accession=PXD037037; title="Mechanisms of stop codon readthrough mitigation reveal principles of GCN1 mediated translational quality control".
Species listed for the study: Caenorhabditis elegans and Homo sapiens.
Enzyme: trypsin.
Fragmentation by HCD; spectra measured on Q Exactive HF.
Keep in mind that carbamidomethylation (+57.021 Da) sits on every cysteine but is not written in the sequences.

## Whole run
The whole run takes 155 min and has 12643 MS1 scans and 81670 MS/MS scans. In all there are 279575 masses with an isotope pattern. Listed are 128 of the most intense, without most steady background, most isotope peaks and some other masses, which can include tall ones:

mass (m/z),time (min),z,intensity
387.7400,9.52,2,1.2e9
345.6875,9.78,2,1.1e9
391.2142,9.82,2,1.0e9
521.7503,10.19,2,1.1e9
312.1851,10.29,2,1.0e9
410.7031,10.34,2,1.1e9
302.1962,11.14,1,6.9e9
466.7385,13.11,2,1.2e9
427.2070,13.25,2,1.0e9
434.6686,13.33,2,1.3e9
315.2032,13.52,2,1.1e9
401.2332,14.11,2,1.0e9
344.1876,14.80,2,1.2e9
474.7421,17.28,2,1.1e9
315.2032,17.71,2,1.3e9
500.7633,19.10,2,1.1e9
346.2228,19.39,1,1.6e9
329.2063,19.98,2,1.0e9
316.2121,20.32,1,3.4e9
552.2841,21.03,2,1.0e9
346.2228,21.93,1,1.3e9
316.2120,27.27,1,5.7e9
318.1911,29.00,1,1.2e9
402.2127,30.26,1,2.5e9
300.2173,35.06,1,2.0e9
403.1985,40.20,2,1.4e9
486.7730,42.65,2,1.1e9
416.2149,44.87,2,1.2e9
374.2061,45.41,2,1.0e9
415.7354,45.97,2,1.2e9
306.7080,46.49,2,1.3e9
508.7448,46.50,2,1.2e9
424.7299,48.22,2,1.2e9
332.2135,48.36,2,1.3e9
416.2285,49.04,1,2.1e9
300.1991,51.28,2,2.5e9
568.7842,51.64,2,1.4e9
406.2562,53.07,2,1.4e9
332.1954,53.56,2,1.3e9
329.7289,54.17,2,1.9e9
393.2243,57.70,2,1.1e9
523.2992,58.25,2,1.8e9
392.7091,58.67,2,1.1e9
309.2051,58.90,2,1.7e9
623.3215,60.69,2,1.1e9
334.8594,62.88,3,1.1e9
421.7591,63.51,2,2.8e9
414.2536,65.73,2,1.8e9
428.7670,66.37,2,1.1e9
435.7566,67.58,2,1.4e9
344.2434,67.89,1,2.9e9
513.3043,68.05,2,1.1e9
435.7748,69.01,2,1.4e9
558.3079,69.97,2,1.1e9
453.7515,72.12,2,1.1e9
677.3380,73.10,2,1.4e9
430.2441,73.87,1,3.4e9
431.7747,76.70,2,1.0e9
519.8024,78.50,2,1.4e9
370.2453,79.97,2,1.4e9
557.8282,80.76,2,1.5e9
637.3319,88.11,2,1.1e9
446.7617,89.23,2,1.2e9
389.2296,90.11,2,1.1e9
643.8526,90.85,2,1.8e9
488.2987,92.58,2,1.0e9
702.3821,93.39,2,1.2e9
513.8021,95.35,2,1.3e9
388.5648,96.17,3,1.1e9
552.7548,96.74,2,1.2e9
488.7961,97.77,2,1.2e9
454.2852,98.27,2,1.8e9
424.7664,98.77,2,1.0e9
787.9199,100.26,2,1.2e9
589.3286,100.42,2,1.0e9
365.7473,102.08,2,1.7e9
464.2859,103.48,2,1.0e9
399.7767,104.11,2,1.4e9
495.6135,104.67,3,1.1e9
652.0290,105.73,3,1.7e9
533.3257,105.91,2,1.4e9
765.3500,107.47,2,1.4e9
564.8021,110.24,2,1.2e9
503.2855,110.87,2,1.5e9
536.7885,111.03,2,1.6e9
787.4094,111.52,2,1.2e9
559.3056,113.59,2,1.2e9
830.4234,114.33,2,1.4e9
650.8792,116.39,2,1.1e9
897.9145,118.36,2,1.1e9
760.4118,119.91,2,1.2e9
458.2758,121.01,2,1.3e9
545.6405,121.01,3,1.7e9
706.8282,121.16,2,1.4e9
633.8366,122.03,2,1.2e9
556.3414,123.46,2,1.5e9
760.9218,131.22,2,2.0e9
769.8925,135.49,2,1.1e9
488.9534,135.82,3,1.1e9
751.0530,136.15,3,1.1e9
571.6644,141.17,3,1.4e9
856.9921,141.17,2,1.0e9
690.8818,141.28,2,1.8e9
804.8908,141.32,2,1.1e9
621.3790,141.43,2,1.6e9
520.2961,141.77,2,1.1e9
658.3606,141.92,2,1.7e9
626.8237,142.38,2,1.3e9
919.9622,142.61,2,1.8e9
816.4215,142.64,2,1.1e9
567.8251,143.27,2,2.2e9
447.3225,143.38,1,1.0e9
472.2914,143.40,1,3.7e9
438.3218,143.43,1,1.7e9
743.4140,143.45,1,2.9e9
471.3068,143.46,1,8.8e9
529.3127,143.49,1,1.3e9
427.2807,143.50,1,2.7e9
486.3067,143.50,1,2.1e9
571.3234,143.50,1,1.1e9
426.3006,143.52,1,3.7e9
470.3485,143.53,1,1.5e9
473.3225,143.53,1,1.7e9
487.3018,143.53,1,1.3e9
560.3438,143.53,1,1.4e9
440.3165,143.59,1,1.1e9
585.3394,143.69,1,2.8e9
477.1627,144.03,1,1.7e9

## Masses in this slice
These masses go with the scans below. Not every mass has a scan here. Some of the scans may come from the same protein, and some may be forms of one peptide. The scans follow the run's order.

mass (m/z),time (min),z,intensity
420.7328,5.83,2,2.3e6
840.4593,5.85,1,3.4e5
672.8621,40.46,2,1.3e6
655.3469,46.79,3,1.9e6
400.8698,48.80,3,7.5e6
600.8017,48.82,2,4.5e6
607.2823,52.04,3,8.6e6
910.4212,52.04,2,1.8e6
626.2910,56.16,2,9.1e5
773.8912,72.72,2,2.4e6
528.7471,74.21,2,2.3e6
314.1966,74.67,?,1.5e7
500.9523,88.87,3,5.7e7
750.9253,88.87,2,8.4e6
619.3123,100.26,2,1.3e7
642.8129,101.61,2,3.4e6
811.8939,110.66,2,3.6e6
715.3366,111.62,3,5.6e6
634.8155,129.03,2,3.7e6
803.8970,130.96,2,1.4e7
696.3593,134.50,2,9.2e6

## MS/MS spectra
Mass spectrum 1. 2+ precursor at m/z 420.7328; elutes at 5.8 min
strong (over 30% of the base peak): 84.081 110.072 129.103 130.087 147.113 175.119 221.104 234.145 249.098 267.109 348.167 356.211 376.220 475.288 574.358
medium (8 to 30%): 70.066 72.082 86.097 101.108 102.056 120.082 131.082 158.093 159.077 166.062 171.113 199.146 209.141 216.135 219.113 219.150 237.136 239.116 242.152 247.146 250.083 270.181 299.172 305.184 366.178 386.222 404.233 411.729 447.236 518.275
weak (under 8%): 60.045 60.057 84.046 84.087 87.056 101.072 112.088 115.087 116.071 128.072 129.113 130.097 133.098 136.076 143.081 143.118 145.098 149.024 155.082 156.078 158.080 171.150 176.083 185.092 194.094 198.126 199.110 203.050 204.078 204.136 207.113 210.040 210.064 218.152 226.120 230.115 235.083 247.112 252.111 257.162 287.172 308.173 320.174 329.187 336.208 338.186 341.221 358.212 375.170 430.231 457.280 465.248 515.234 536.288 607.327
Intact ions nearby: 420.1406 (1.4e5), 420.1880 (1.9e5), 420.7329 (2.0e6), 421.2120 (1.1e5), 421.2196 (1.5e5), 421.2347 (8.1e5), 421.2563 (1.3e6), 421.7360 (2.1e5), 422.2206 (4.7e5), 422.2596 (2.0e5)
Leading candidate: EHVVAASK
P(correct): 99%
Protein: Eukaryotic translation initiation factor 3 subunit C (eif-3.C, O02328) (or a close relative)
Identified fragments: 60.045 immonium S | 72.082 immonium V | 84.046 immonium E-H2O | 84.081 immonium K-NH3 | 101.108 immonium K | 102.056 a1 | 110.072 immonium H | 115.087 internal-AA-CO | 129.103 y1-H2O | 130.087 y1-NH3 | 131.082 internal-AS-CO | 143.081 internal-AA | 143.118 internal-VA-CO | 147.113 y1 | 159.077 internal-AS | 171.113 internal-VA | 171.150 internal-VV-CO | 199.146 internal-VV | 209.141 internal-HV-CO | 216.135 y2-H2O | 230.115 internal-AAS | 234.145 y2 | 237.136 internal-HV | 239.116 a2 | 242.152 internal-VAA | 249.098 b2-H2O | 267.109 b2 | 270.181 internal-VVA | 287.172 y3-H2O | 305.184 y3 | 338.186 a3 | 341.221 internal-VVAA | 348.167 b3-H2O | 356.211 y7 2+ | 358.212 y4-H2O | 366.178 b3 | 376.220 y4 | 411.729 precursor-H2O 2+ | 447.236 b4-H2O | 457.280 y5-H2O | 465.248 b4 | 475.288 y5 | 518.275 b5-H2O | 536.288 b5 | 574.358 y6

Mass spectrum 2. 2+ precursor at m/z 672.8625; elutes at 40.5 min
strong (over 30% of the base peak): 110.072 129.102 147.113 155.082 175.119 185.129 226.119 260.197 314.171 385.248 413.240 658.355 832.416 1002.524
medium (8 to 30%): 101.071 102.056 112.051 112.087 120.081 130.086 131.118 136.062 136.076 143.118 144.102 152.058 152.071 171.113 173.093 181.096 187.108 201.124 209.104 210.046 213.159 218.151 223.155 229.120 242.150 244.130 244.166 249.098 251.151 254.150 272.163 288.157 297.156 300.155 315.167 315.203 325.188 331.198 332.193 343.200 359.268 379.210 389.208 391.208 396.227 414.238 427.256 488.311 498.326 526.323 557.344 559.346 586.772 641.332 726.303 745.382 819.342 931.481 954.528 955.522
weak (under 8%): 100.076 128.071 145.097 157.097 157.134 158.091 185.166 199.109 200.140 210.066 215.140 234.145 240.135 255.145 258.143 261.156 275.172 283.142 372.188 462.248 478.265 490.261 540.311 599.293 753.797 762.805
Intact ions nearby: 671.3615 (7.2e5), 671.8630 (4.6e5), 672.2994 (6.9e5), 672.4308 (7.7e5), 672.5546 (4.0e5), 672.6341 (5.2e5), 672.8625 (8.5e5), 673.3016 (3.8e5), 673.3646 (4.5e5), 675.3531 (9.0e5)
Leading candidate: ATAVAVSSPATNQK
P(correct): 99%
Protein: GYF domain-containing protein gyf-1 (gyf-1, Q09237)
Identified fragments: 101.071 immonium Q | 129.102 y1-H2O | 130.086 y1-NH3 | 145.097 a2 | 147.113 y1 | 155.082 b2-H2O | 173.093 b2 | 226.119 b3-H2O | 242.150 internal-AVA | 244.130 b3 | 254.150 internal-TAV-H2O | 258.143 y2-NH3 | 272.163 internal-TAV | 275.172 y2 | 315.203 a4 | 325.188 b4-H2O | 343.200 b4 | 372.188 y3-NH3 | 389.208 y3 | 396.227 b5-H2O | 414.238 b5 | 490.261 y4 | 641.332 y6-NH3 | 658.355 y6 | 745.382 y7 | 832.416 y8 | 931.481 y9 | 1002.524 y10

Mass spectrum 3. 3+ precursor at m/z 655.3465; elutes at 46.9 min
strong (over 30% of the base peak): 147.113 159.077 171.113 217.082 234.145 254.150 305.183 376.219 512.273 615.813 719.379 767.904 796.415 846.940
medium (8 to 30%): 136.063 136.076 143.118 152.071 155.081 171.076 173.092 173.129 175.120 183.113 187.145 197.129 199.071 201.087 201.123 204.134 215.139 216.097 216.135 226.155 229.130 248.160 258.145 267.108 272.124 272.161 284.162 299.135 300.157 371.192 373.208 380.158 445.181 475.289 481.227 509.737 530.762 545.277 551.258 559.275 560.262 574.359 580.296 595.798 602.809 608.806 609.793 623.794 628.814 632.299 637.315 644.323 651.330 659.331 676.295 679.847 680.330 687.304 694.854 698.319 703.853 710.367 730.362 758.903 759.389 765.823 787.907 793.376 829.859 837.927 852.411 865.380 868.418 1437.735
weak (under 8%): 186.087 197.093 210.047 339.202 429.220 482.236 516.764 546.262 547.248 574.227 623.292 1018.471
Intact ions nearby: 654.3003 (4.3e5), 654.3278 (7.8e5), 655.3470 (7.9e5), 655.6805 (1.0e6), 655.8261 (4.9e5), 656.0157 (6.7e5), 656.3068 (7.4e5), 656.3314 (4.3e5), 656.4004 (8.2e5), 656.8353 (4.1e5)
Against scan 1, this peptide measures about 1123.57 Da heavier. Shared peaks include that scan's y1, y2, y3, y4, y5 and y6.
Leading candidate: ASLTGPPENTREHVVAASK
P(correct): 99%
Protein: Eukaryotic translation initiation factor 3 subunit C (eif-3.C, O02328)
Identified fragments: 147.113 y1 | 159.077 b2 | 216.135 y2-H2O | 234.145 y2 | 254.150 b3-H2O | 272.161 b3 | 305.183 y3 | 373.208 b4 | 376.219 y4 | 475.289 y5 | 574.359 y6 | 710.367 y13-H2O 2+ | 719.379 y13 2+ | 758.903 y14-H2O 2+ | 759.389 y14-NH3 2+ | 767.904 y14 2+ | 787.907 y15-NH3 2+ | 796.415 y15 2+ | 837.927 y16-H2O 2+ | 846.940 y16 2+

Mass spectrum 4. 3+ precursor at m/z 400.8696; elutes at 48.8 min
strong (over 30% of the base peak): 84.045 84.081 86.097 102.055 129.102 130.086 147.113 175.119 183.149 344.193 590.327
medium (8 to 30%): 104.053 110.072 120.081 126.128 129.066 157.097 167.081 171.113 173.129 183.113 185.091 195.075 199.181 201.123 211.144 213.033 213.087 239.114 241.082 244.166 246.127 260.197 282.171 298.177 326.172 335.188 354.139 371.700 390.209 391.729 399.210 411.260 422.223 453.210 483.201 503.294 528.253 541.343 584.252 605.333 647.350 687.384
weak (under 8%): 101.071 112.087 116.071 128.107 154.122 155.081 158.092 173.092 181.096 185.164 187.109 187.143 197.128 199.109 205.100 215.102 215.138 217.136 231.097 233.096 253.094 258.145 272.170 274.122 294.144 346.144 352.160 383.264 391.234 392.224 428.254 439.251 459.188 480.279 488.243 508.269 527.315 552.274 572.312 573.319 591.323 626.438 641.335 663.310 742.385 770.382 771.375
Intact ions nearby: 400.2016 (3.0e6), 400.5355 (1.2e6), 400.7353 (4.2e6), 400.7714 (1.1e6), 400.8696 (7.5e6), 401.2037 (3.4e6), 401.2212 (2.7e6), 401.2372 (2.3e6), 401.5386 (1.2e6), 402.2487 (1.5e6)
Leading candidate: EEVTHDVMIK
P(correct): 99%
Protein: Eukaryotic translation initiation factor 3 subunit C (eif-3.C, O02328)
Identified fragments: 84.045 immonium E-H2O | 84.081 immonium K-NH3 | 86.097 immonium L/I | 102.055 a1 | 104.053 immonium M | 110.072 immonium H | 129.102 y1-H2O | 130.086 y1-NH3 | 147.113 y1 | 231.097 a2 | 241.082 b2-H2O | 260.197 y2 | 346.144 internal-DVM | 352.160 internal-HDV | 354.139 internal-THD | 371.700 y6 2+ | 391.234 y3 | 422.223 y7 2+ | 453.210 internal-VTHD | 483.201 internal-HDVM | 605.333 y5 | 742.385 y6

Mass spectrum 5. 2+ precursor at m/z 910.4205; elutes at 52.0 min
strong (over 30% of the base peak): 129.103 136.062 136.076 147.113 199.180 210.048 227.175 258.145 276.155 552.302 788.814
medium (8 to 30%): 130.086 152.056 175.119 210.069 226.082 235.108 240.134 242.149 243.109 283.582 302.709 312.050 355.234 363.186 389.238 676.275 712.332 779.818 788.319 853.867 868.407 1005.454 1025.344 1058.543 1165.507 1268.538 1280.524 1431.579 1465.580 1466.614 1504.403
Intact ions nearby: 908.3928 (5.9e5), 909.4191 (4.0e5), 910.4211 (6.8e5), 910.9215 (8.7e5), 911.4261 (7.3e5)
Leading candidate: ILQNADCHSNDYIEK
P(correct): 99%
Protein: Eukaryotic translation initiation factor 3 subunit C (eif-3.C, O02328)
Identified fragments: 129.103 y1-H2O | 130.086 y1-NH3 | 136.076 immonium Y | 147.113 y1 | 199.180 a2 | 227.175 b2 | 242.149 internal-LQ | 243.109 internal-QN | 258.145 y2-H2O | 276.155 y2 | 355.234 b3 | 389.238 y3 | 552.302 y4 | 676.275 y11 2+ | 788.319 y13-H2O 2+ | 788.814 y13-NH3 2+ | 853.867 y14 2+ | 868.407 y7 | 1005.454 y8 | 1165.507 y9 | 1268.538 b11 | 1280.524 y10 | 1431.579 b12 | 1465.580 y12

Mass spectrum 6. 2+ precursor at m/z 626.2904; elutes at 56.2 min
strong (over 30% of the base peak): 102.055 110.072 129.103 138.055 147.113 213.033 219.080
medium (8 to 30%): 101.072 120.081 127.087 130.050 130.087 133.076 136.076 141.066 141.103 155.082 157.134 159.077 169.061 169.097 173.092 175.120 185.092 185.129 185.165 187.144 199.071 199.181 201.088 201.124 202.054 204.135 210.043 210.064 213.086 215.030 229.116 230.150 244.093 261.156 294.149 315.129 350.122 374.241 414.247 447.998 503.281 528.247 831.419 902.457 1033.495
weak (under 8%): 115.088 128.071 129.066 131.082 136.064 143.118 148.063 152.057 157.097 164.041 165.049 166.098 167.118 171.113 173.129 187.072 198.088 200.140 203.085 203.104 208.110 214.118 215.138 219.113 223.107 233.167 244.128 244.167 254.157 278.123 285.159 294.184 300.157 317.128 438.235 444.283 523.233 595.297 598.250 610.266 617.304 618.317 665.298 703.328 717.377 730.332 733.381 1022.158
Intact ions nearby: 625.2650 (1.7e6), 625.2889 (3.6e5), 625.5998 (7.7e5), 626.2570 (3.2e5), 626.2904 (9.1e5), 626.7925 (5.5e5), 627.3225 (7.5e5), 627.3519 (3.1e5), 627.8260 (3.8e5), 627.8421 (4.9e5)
Leading candidate: AM[+15.9949]MANVDELNK
P(correct): 99%
Protein: Eukaryotic translation initiation factor 3 subunit H (eif-3.H, O01974)
Identified fragments: 102.055 immonium E | 129.103 y1-H2O | 130.087 y1-NH3 | 147.113 y1 | 155.082 b2-CH4SO | 219.080 b2 | 244.128 y2-NH3 | 261.156 y2 | 350.122 b3 | 374.241 y3 | 503.281 y4 | 618.317 y5 | 717.377 y6 | 831.419 y7 | 902.457 y8 | 1033.495 y9

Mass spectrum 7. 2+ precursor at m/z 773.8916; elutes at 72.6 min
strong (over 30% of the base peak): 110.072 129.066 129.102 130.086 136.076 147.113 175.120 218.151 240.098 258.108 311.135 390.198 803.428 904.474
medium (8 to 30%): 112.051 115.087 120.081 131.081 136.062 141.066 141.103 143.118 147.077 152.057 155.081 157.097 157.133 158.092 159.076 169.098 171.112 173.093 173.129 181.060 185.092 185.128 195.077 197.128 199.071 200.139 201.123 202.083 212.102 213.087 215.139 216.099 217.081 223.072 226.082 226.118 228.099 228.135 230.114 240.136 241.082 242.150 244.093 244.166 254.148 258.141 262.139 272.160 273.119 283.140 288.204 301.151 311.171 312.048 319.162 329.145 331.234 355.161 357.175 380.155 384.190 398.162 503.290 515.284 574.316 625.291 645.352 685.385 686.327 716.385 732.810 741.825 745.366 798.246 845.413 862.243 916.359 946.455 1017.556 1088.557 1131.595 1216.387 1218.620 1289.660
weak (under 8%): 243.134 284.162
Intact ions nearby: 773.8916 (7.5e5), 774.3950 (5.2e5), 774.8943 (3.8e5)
Leading candidate: EQASNITSAAAIAGDK
P(correct): 99%
Protein: GYF domain-containing protein gyf-1 (gyf-1, Q09237)
Identified fragments: 129.066 internal-AG | 129.102 y1-H2O | 130.086 y1-NH3 | 131.081 internal-AS-CO | 141.066 internal-AS-H2O | 147.113 y1 | 157.133 internal-AI-CO | 159.076 internal-AS | 185.128 internal-AI | 197.128 internal-IT-H2O | 200.139 internal-NI-CO | 202.083 internal-SN | 215.139 internal-IT | 228.135 internal-NI | 230.114 a2 | 240.098 b2-H2O | 241.082 b2-NH3 | 242.150 internal-IAG | 244.093 internal-AGD | 258.108 b2 | 262.139 y2 | 273.119 internal-ASN | 301.151 a3 | 311.135 b3-H2O | 319.162 y3 | 329.145 b3 | 357.175 internal-IAGD | 390.198 y4 | 398.162 b4-H2O | 503.290 y5 | 574.316 y6 | 625.291 b6-H2O | 645.352 y7 | 716.385 y8 | 803.428 y9 | 904.474 y10 | 1017.556 y11 | 1131.595 y12 | 1218.620 y13 | 1289.660 y14

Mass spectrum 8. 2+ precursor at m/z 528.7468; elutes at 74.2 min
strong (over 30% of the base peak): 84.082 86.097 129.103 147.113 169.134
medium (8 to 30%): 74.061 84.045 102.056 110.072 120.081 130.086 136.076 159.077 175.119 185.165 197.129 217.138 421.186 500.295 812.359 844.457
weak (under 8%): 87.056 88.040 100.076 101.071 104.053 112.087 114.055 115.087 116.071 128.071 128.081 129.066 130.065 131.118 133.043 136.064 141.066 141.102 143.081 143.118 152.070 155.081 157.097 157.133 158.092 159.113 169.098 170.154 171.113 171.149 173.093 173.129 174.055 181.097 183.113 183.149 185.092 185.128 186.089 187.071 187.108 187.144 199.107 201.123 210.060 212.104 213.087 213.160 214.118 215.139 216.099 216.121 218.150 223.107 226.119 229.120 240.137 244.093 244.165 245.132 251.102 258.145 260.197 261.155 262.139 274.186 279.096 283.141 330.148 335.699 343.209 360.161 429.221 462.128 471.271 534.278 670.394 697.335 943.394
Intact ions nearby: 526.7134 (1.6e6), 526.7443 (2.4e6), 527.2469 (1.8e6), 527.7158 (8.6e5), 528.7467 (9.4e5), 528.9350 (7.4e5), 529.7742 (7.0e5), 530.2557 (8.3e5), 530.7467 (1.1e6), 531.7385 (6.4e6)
Leading candidate: LMDYLCNK
P(correct): 99%
Protein: Eukaryotic translation initiation factor 3 subunit C (eif-3.C, O02328)
Identified fragments: 84.082 immonium K-NH3 | 86.097 immonium L/I | 87.056 immonium N | 88.040 immonium D | 104.053 immonium M | 129.103 y1-H2O | 130.086 y1-NH3 | 133.043 immonium C(cam) | 136.076 immonium Y | 147.113 y1 | 217.138 a2 | 245.132 b2 | 261.155 y2 | 360.161 b3 | 421.186 y3 | 697.335 y5 | 812.359 y6 | 943.394 y7

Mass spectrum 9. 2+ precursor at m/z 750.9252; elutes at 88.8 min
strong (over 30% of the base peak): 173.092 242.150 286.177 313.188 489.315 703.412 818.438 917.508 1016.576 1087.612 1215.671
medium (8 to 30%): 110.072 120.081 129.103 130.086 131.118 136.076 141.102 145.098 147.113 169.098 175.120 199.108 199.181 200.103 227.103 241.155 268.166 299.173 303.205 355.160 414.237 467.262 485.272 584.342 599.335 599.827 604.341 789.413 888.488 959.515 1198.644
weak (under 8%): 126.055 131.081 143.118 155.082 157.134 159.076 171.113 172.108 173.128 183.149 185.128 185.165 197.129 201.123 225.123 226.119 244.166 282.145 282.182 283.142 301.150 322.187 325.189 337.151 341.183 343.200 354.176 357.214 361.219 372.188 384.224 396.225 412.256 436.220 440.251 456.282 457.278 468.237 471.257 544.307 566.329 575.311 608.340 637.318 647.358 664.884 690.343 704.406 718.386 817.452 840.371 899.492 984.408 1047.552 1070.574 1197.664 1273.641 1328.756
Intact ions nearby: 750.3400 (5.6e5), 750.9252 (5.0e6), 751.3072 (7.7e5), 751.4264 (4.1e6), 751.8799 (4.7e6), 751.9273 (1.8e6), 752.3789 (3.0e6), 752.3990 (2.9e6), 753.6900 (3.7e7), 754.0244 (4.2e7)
Leading candidate: TALQAVVDVDSVRK
P(correct): 99%
Protein: ABC transporter domain-containing protein (abcf-2, G5EFG4)
Identified fragments: 129.103 y1-H2O | 130.086 y1-NH3 | 143.118 internal-AV-CO | 145.098 a2 | 147.113 y1 | 155.082 b2-H2O | 157.134 internal-AL-CO | 171.113 internal-AV | 172.108 internal-QA-CO | 173.092 b2 | 185.128 internal-AL | 200.103 internal-QA | 242.150 internal-LQ | 268.166 b3-H2O | 286.177 b3 | 299.173 internal-QAV | 313.188 internal-ALQ | 384.224 internal-ALQA | 396.225 b4-H2O | 412.256 internal-LQAV | 414.237 b4 | 457.278 a5 | 467.262 b5-H2O | 485.272 b5 | 489.315 y4 | 544.307 y10 2+ | 566.329 b6-H2O | 584.342 b6 | 599.335 y11-H2O 2+ | 599.827 y11-NH3 2+ | 604.341 y5 | 608.340 y11 2+ | 664.884 y12 2+ | 703.412 y6 | 818.438 y7 | 899.492 y8-H2O | 917.508 y8 | 1016.576 y9 | 1087.612 y10 | 1197.664 y11-H2O | 1198.644 b12 | 1215.671 y11 | 1328.756 y12

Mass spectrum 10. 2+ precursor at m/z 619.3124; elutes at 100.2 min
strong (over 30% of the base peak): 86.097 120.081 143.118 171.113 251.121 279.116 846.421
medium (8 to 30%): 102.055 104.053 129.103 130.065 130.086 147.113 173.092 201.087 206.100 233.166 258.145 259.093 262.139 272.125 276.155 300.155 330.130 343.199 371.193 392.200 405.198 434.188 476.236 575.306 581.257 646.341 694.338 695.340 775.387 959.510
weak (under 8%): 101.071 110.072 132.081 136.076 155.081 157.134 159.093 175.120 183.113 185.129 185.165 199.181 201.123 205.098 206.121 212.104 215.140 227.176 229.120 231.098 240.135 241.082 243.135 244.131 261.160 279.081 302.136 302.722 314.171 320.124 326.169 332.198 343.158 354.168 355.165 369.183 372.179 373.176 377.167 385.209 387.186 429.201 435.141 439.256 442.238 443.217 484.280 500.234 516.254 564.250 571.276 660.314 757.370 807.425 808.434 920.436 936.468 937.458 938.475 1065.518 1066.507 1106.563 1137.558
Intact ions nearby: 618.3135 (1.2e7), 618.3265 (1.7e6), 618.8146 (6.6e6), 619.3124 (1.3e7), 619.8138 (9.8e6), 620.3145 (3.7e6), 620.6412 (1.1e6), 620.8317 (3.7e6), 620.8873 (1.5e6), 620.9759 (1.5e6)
Leading candidate: MFIAEAVAEEK
P(correct): 99%
Protein: Eukaryotic translation initiation factor 3 subunit H (eif-3.H, O01974)
Identified fragments: 86.097 immonium L/I | 102.055 immonium E | 104.053 immonium M | 120.081 immonium F | 129.103 y1-H2O | 130.086 y1-NH3 | 143.118 internal-AV-CO | 147.113 y1 | 157.134 internal-IA-CO | 171.113 internal-AV | 173.092 internal-AE-CO | 185.129 internal-IA | 201.087 internal-AE | 231.098 internal-EE-CO | 233.166 internal-FI-CO | 241.082 internal-EE-H2O | 251.121 a2 | 258.145 y2-H2O | 259.093 internal-EE | 261.160 internal-FI | 272.125 internal-AEA | 276.155 y2 | 279.116 b2 | 300.155 internal-EAV | 314.171 internal-IAE | 330.130 internal-AEE | 332.198 internal-FIA | 371.193 internal-AEAV | 385.209 internal-IAEA | 387.186 y3-H2O | 392.200 b3 | 405.198 y3 | 429.201 internal-VAEE | 476.236 y4 | 575.306 y5 | 646.341 y6 | 757.370 y7-H2O | 775.387 y7 | 846.421 y8 | 959.510 y9 | 1106.563 y10

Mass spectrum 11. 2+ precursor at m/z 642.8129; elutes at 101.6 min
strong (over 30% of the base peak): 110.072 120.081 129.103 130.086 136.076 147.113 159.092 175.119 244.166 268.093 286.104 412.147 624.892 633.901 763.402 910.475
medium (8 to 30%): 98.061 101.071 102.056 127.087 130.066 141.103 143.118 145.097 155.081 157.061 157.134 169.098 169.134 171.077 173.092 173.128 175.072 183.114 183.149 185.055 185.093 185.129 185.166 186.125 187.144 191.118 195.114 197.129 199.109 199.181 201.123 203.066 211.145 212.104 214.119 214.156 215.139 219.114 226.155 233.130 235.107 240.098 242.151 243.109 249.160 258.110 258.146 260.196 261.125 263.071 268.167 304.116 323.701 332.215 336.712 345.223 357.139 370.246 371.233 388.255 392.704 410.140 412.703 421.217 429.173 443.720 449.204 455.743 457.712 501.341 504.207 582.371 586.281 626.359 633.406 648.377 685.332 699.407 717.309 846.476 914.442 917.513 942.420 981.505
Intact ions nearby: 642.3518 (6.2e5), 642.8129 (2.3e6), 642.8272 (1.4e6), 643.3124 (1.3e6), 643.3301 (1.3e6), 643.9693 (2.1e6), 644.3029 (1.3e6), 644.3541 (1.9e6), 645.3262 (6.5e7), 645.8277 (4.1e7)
Leading candidate: DSTAFDM[+15.9949]IQIK
P(correct): 99%
Protein: Inosine-5'-monophosphate dehydrogenase (T22D1.3, Q9GZH3)
Identified fragments: 101.071 immonium Q | 120.081 immonium F | 129.103 y1-H2O | 130.086 y1-NH3 | 147.113 y1 | 175.072 a2 | 185.055 b2-H2O | 203.066 b2 | 260.196 y2 | 286.104 b3-H2O | 304.116 b3 | 357.139 b4-H2O | 370.246 y3-H2O | 371.233 y3-NH3 | 388.255 y3 | 410.140 internal-FDM[+15.9949] | 455.743 y7 2+ | 501.341 y4 | 504.207 b5-H2O | 648.377 y5 | 699.407 y6-CH4SO | 763.402 y6 | 846.476 y7-CH4SO | 910.475 y7 | 917.513 y8-CH4SO | 981.505 y8

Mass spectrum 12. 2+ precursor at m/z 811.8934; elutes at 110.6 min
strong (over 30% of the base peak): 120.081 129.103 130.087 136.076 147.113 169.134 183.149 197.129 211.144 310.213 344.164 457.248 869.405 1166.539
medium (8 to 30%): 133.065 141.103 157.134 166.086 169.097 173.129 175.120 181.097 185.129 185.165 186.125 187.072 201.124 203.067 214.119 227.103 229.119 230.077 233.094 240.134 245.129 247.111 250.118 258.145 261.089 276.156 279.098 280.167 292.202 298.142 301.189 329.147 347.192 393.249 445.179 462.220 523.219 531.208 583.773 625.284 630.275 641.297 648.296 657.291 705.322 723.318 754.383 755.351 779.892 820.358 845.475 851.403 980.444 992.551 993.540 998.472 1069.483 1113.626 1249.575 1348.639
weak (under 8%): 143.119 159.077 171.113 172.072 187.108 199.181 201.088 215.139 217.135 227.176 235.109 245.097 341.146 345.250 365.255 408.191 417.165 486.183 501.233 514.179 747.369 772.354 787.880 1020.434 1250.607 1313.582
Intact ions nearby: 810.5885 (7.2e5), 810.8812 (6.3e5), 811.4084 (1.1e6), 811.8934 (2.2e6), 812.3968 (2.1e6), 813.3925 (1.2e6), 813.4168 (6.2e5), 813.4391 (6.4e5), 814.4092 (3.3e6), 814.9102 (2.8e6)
Leading candidate: LPVM[+15.9949]PAEPFYDAEK
P(correct): 99%
Protein: Large ribosomal subunit protein uL16m (mrpl-16, Q22140)
Identified fragments: 120.081 immonium F | 129.103 y1-H2O | 130.087 y1-NH3 | 136.076 immonium Y | 141.103 internal-PA-CO | 147.113 y1 | 159.077 internal-DA-CO | 169.097 internal-PA | 169.134 internal-PV-CO | 183.149 a2 | 187.072 internal-DA | 197.129 internal-PV | 201.088 internal-AE | 211.144 b2 | 217.135 internal-PF-CO | 227.103 internal-EP | 245.097 internal-M[+15.9949]P | 245.129 internal-PF | 247.111 internal-VM[+15.9949] | 258.145 y2-H2O | 276.156 y2 | 279.098 internal-YD | 292.202 b3-H2O | 298.142 internal-PAE | 310.213 b3 | 344.164 internal-PVM[+15.9949] | 347.192 y3 | 393.249 b4-CH4SO | 408.191 internal-PFY | 445.179 internal-M[+15.9949]PAE | 457.248 b4 | 462.220 y4 | 523.219 internal-PFYD | 583.773 y10 2+ | 625.284 y5 | 641.297 internal-PVM[+15.9949]PAE | 657.291 y11 2+ | 705.322 internal-PAEPFY | 754.383 b7 | 755.351 y13 2+ | 772.354 y6 | 779.892 precursor-CH4SO 2+ | 869.405 y7 | 980.444 y8-H2O | 1069.483 y9 | 1166.539 y10 | 1249.575 y11-CH4SO | 1313.582 y11 | 1348.639 y12-CH4SO

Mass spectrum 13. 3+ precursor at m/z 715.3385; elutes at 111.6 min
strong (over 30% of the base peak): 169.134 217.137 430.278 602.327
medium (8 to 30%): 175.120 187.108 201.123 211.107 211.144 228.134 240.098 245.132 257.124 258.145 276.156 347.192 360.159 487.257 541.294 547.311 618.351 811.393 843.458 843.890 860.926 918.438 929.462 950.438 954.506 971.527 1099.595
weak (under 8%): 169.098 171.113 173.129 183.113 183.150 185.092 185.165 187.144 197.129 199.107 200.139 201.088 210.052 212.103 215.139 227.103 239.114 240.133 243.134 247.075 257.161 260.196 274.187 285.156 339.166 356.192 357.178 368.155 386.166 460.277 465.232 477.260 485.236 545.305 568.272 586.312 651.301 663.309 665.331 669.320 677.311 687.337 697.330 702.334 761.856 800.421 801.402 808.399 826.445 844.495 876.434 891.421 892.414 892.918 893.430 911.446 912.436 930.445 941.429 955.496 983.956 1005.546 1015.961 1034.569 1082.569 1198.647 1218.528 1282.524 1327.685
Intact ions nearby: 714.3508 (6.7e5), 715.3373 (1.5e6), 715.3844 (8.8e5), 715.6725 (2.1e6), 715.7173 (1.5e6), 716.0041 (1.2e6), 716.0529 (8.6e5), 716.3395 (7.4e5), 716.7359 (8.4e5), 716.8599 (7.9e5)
Leading candidate: LMDVYERLDEM[+15.9949]DASLAEK
P(correct): 98%
Protein: ABC transporter domain-containing protein (abcf-2, G5EFG4)
Identified fragments: 217.137 a2 | 245.132 b2 | 258.145 y2-H2O | 276.156 y2 | 347.192 y3 | 360.159 b3 | 460.277 y4 | 547.311 y5 | 568.272 b9 2+ | 618.351 y6 | 697.330 y12 2+ | 761.856 y13 2+ | 860.926 y15-CH4SO 2+ | 892.918 y15 2+ | 918.438 y16-CH4SO 2+ | 941.429 y16-H2O 2+ | 950.438 y16 2+ | 983.956 y17-CH4SO 2+ | 1015.961 y17 2+

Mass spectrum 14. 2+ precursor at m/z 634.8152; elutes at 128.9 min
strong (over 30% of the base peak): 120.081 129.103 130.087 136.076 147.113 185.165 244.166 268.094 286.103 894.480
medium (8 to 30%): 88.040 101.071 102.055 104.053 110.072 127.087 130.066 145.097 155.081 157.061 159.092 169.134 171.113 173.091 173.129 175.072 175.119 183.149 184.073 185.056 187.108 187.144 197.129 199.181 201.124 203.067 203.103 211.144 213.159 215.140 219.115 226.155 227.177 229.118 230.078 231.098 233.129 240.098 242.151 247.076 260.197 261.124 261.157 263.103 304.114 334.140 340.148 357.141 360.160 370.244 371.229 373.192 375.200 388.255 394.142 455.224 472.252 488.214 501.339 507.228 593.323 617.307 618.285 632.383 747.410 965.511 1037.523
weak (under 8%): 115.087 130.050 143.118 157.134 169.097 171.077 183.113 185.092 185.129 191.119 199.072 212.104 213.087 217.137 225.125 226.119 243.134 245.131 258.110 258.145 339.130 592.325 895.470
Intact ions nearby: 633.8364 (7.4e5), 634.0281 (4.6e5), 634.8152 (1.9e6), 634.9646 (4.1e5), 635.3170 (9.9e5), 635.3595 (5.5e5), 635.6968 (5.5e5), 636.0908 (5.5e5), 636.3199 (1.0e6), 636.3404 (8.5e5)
Compared with scan 11, the neutral mass is about 16.00 Da lighter. Shared peaks include that scan's b2, b3, y1, y2, y3 and y4. Moved by the same mass: that scan's y5 to 632.383, y6 to 747.410, y7 to 894.480, y8 to 965.511.
Leading candidate: DSTAFDMIQIK
P(correct): 99%
Protein: Inosine-5'-monophosphate dehydrogenase (T22D1.3, Q9GZH3)
Identified fragments: 88.040 a1 | 101.071 immonium Q | 104.053 immonium M | 120.081 immonium F | 129.103 y1-H2O | 130.087 y1-NH3 | 147.113 y1 | 175.072 a2 | 185.056 b2-H2O | 203.067 b2 | 260.197 y2 | 286.103 b3-H2O | 304.114 b3 | 334.140 internal-AFD | 357.141 b4-H2O | 360.160 internal-DMI | 370.244 y3-H2O | 371.229 y3-NH3 | 373.192 internal-MIQ | 388.255 y3 | 394.142 internal-FDM | 488.214 internal-DMIQ | 501.339 y4 | 507.228 internal-FDMI | 632.383 y5 | 747.410 y6 | 894.480 y7 | 965.511 y8

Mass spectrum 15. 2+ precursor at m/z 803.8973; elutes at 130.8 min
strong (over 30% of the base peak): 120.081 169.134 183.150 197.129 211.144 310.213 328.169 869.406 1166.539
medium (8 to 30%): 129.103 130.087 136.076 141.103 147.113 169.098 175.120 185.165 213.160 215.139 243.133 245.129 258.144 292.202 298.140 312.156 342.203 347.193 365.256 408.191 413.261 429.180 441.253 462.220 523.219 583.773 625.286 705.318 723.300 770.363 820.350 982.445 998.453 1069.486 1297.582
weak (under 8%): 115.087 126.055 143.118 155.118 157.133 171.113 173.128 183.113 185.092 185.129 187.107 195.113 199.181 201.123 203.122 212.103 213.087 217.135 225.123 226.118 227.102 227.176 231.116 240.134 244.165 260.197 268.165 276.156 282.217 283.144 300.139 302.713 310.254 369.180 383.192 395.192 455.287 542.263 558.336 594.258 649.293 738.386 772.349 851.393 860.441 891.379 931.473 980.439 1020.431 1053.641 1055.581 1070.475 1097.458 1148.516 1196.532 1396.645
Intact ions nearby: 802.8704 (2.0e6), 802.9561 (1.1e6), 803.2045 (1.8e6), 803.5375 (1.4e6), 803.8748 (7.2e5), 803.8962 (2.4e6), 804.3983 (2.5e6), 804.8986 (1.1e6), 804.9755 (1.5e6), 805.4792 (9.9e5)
Compared with scan 12, this peptide measures about 15.99 Da lighter. Shared peaks include scan 12's y3, y4, y5, y6, y7, y9, y10 and y10 2+. Moved by the same mass, divided by the ion's charge: scan 12's b4 to 441.253, b7 to 738.386, y11 to 1297.582, y11 2+ to 649.293.
Leading candidate: LPVMPAEPFYDAEK
P(correct): 99%
Protein: Large ribosomal subunit protein uL16m (mrpl-16, Q22140)
Identified fragments: 120.081 immonium F | 129.103 y1-H2O | 130.087 y1-NH3 | 136.076 immonium Y | 141.103 internal-PA-CO | 147.113 y1 | 169.098 internal-PA | 169.134 internal-PV-CO | 183.150 a2 | 197.129 internal-PV | 203.122 internal-VM-CO | 211.144 b2 | 217.135 internal-PF-CO | 227.102 internal-EP | 231.116 internal-VM | 245.129 internal-PF | 258.144 y2-H2O | 276.156 y2 | 282.217 a3 | 292.202 b3-H2O | 298.140 internal-PAE | 300.139 internal-MPA | 310.213 b3 | 328.169 internal-PVM | 347.193 y3 | 395.192 internal-PAEP | 408.191 internal-PFY | 413.261 a4 | 429.180 internal-MPAE | 441.253 b4 | 462.220 y4 | 523.219 internal-PFYD | 542.263 internal-PAEPF | 583.773 y10 2+ | 594.258 internal-PFYDA | 625.286 y5 | 649.293 y11 2+ | 723.300 internal-PFYDAE | 738.386 b7 | 772.349 y6 | 851.393 y7-H2O | 869.406 y7 | 980.439 y8-H2O | 998.453 y8 | 1069.486 y9 | 1166.539 y10 | 1297.582 y11 | 1396.645 y12

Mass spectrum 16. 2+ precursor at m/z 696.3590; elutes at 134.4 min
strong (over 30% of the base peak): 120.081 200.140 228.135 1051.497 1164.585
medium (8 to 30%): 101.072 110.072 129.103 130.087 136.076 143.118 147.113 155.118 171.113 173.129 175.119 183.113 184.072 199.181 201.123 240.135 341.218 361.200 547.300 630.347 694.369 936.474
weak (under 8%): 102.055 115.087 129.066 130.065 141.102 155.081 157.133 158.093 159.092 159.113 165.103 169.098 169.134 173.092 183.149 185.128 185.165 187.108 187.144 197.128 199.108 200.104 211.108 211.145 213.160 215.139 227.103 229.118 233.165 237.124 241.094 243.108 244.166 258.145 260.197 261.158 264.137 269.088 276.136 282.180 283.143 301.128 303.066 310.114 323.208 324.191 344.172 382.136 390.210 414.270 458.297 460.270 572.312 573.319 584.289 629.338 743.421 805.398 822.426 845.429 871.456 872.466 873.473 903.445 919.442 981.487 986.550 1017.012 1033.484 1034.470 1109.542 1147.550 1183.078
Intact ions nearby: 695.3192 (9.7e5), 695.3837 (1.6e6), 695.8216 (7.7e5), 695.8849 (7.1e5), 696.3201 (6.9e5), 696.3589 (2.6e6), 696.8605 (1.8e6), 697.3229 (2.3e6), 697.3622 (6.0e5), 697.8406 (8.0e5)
Leading candidate: NLIDNQFSVWR
P(correct): 99%
Protein: Large ribosomal subunit protein uL16m (mrpl-16, Q22140)
Identified fragments: 101.072 immonium Q | 120.081 immonium F | 158.093 y1-NH3 | 159.092 immonium W | 159.113 internal-SV-CO | 169.098 internal-SV-H2O | 175.119 y1 | 187.108 internal-SV | 200.140 a2 | 201.123 internal-ID-CO | 211.108 b2-NH3 | 228.135 b2 | 229.118 internal-ID | 243.108 internal-NQ | 276.136 internal-QF | 323.208 b3-H2O | 324.191 b3-NH3 | 341.218 b3 | 344.172 y2-NH3 | 361.200 y2 | 460.270 y3 | 547.300 y4 | 694.369 y5 | 805.398 y6-NH3 | 822.426 y6 | 919.442 y7-NH3 | 936.474 y7 | 1033.484 y8-H2O | 1034.470 y8-NH3 | 1051.497 y8 | 1147.550 y9-NH3 | 1164.585 y9

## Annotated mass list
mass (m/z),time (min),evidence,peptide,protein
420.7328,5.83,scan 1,EHVVAASK,eif-3.C (or a close relative)
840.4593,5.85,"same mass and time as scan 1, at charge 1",EHVVAASK,eif-3.C (or a close relative)
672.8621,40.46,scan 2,ATAVAVSSPATNQK,gyf-1
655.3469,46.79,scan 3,ASLTGPPENTREHVVAASK,eif-3.C
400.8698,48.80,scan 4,EEVTHDVMIK,eif-3.C
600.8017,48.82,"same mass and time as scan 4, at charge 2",EEVTHDVMIK,eif-3.C
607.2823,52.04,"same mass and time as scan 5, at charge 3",ILQNADCHSNDYIEK,eif-3.C
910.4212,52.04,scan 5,ILQNADCHSNDYIEK,eif-3.C
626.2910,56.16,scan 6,AM[+15.9949]MANVDELNK,eif-3.H
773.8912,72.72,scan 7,EQASNITSAAAIAGDK,gyf-1
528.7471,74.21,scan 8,LMDYLCNK,eif-3.C
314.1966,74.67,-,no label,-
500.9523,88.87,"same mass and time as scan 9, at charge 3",TALQAVVDVDSVRK,abcf-2
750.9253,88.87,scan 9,TALQAVVDVDSVRK,abcf-2
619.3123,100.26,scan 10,MFIAEAVAEEK,eif-3.H
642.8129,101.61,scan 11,DSTAFDM[+15.9949]IQIK,T22D1.3
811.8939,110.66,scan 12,LPVM[+15.9949]PAEPFYDAEK,mrpl-16
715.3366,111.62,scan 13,LMDVYERLDEM[+15.9949]DASLAEK,abcf-2
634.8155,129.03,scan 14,DSTAFDMIQIK,T22D1.3
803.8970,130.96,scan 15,LPVMPAEPFYDAEK,mrpl-16
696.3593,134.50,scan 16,NLIDNQFSVWR,mrpl-16

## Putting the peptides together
- Scans 1, 3, 4, 5 and 8: 5 peptides of Eukaryotic translation initiation factor 3 subunit C (eif-3.C, O02328). These scans cover residues 297-306, 433-447, 505-512 and 681-699 of its 898 residues. 1 of the peptides could also come from a close relative.
- Scans 2 and 7: 2 peptides of GYF domain-containing protein gyf-1 (gyf-1, Q09237). These scans cover residues 851-866 and 936-949 of its 1106 residues.
- Scans 6 and 10: 2 peptides of Eukaryotic translation initiation factor 3 subunit H (eif-3.H, O01974). These scans cover residues 241-251 and 339-349 of its 365 residues.
- Scans 9 and 13: 2 peptides of ABC transporter domain-containing protein (abcf-2, G5EFG4). These scans cover residues 153-166 and 187-204 of its 622 residues.
- Scans 12, 15 and 16: 2 peptides of Large ribosomal subunit protein uL16m (mrpl-16, Q22140). These scans cover residues 44-57 and 111-121 of its 240 residues.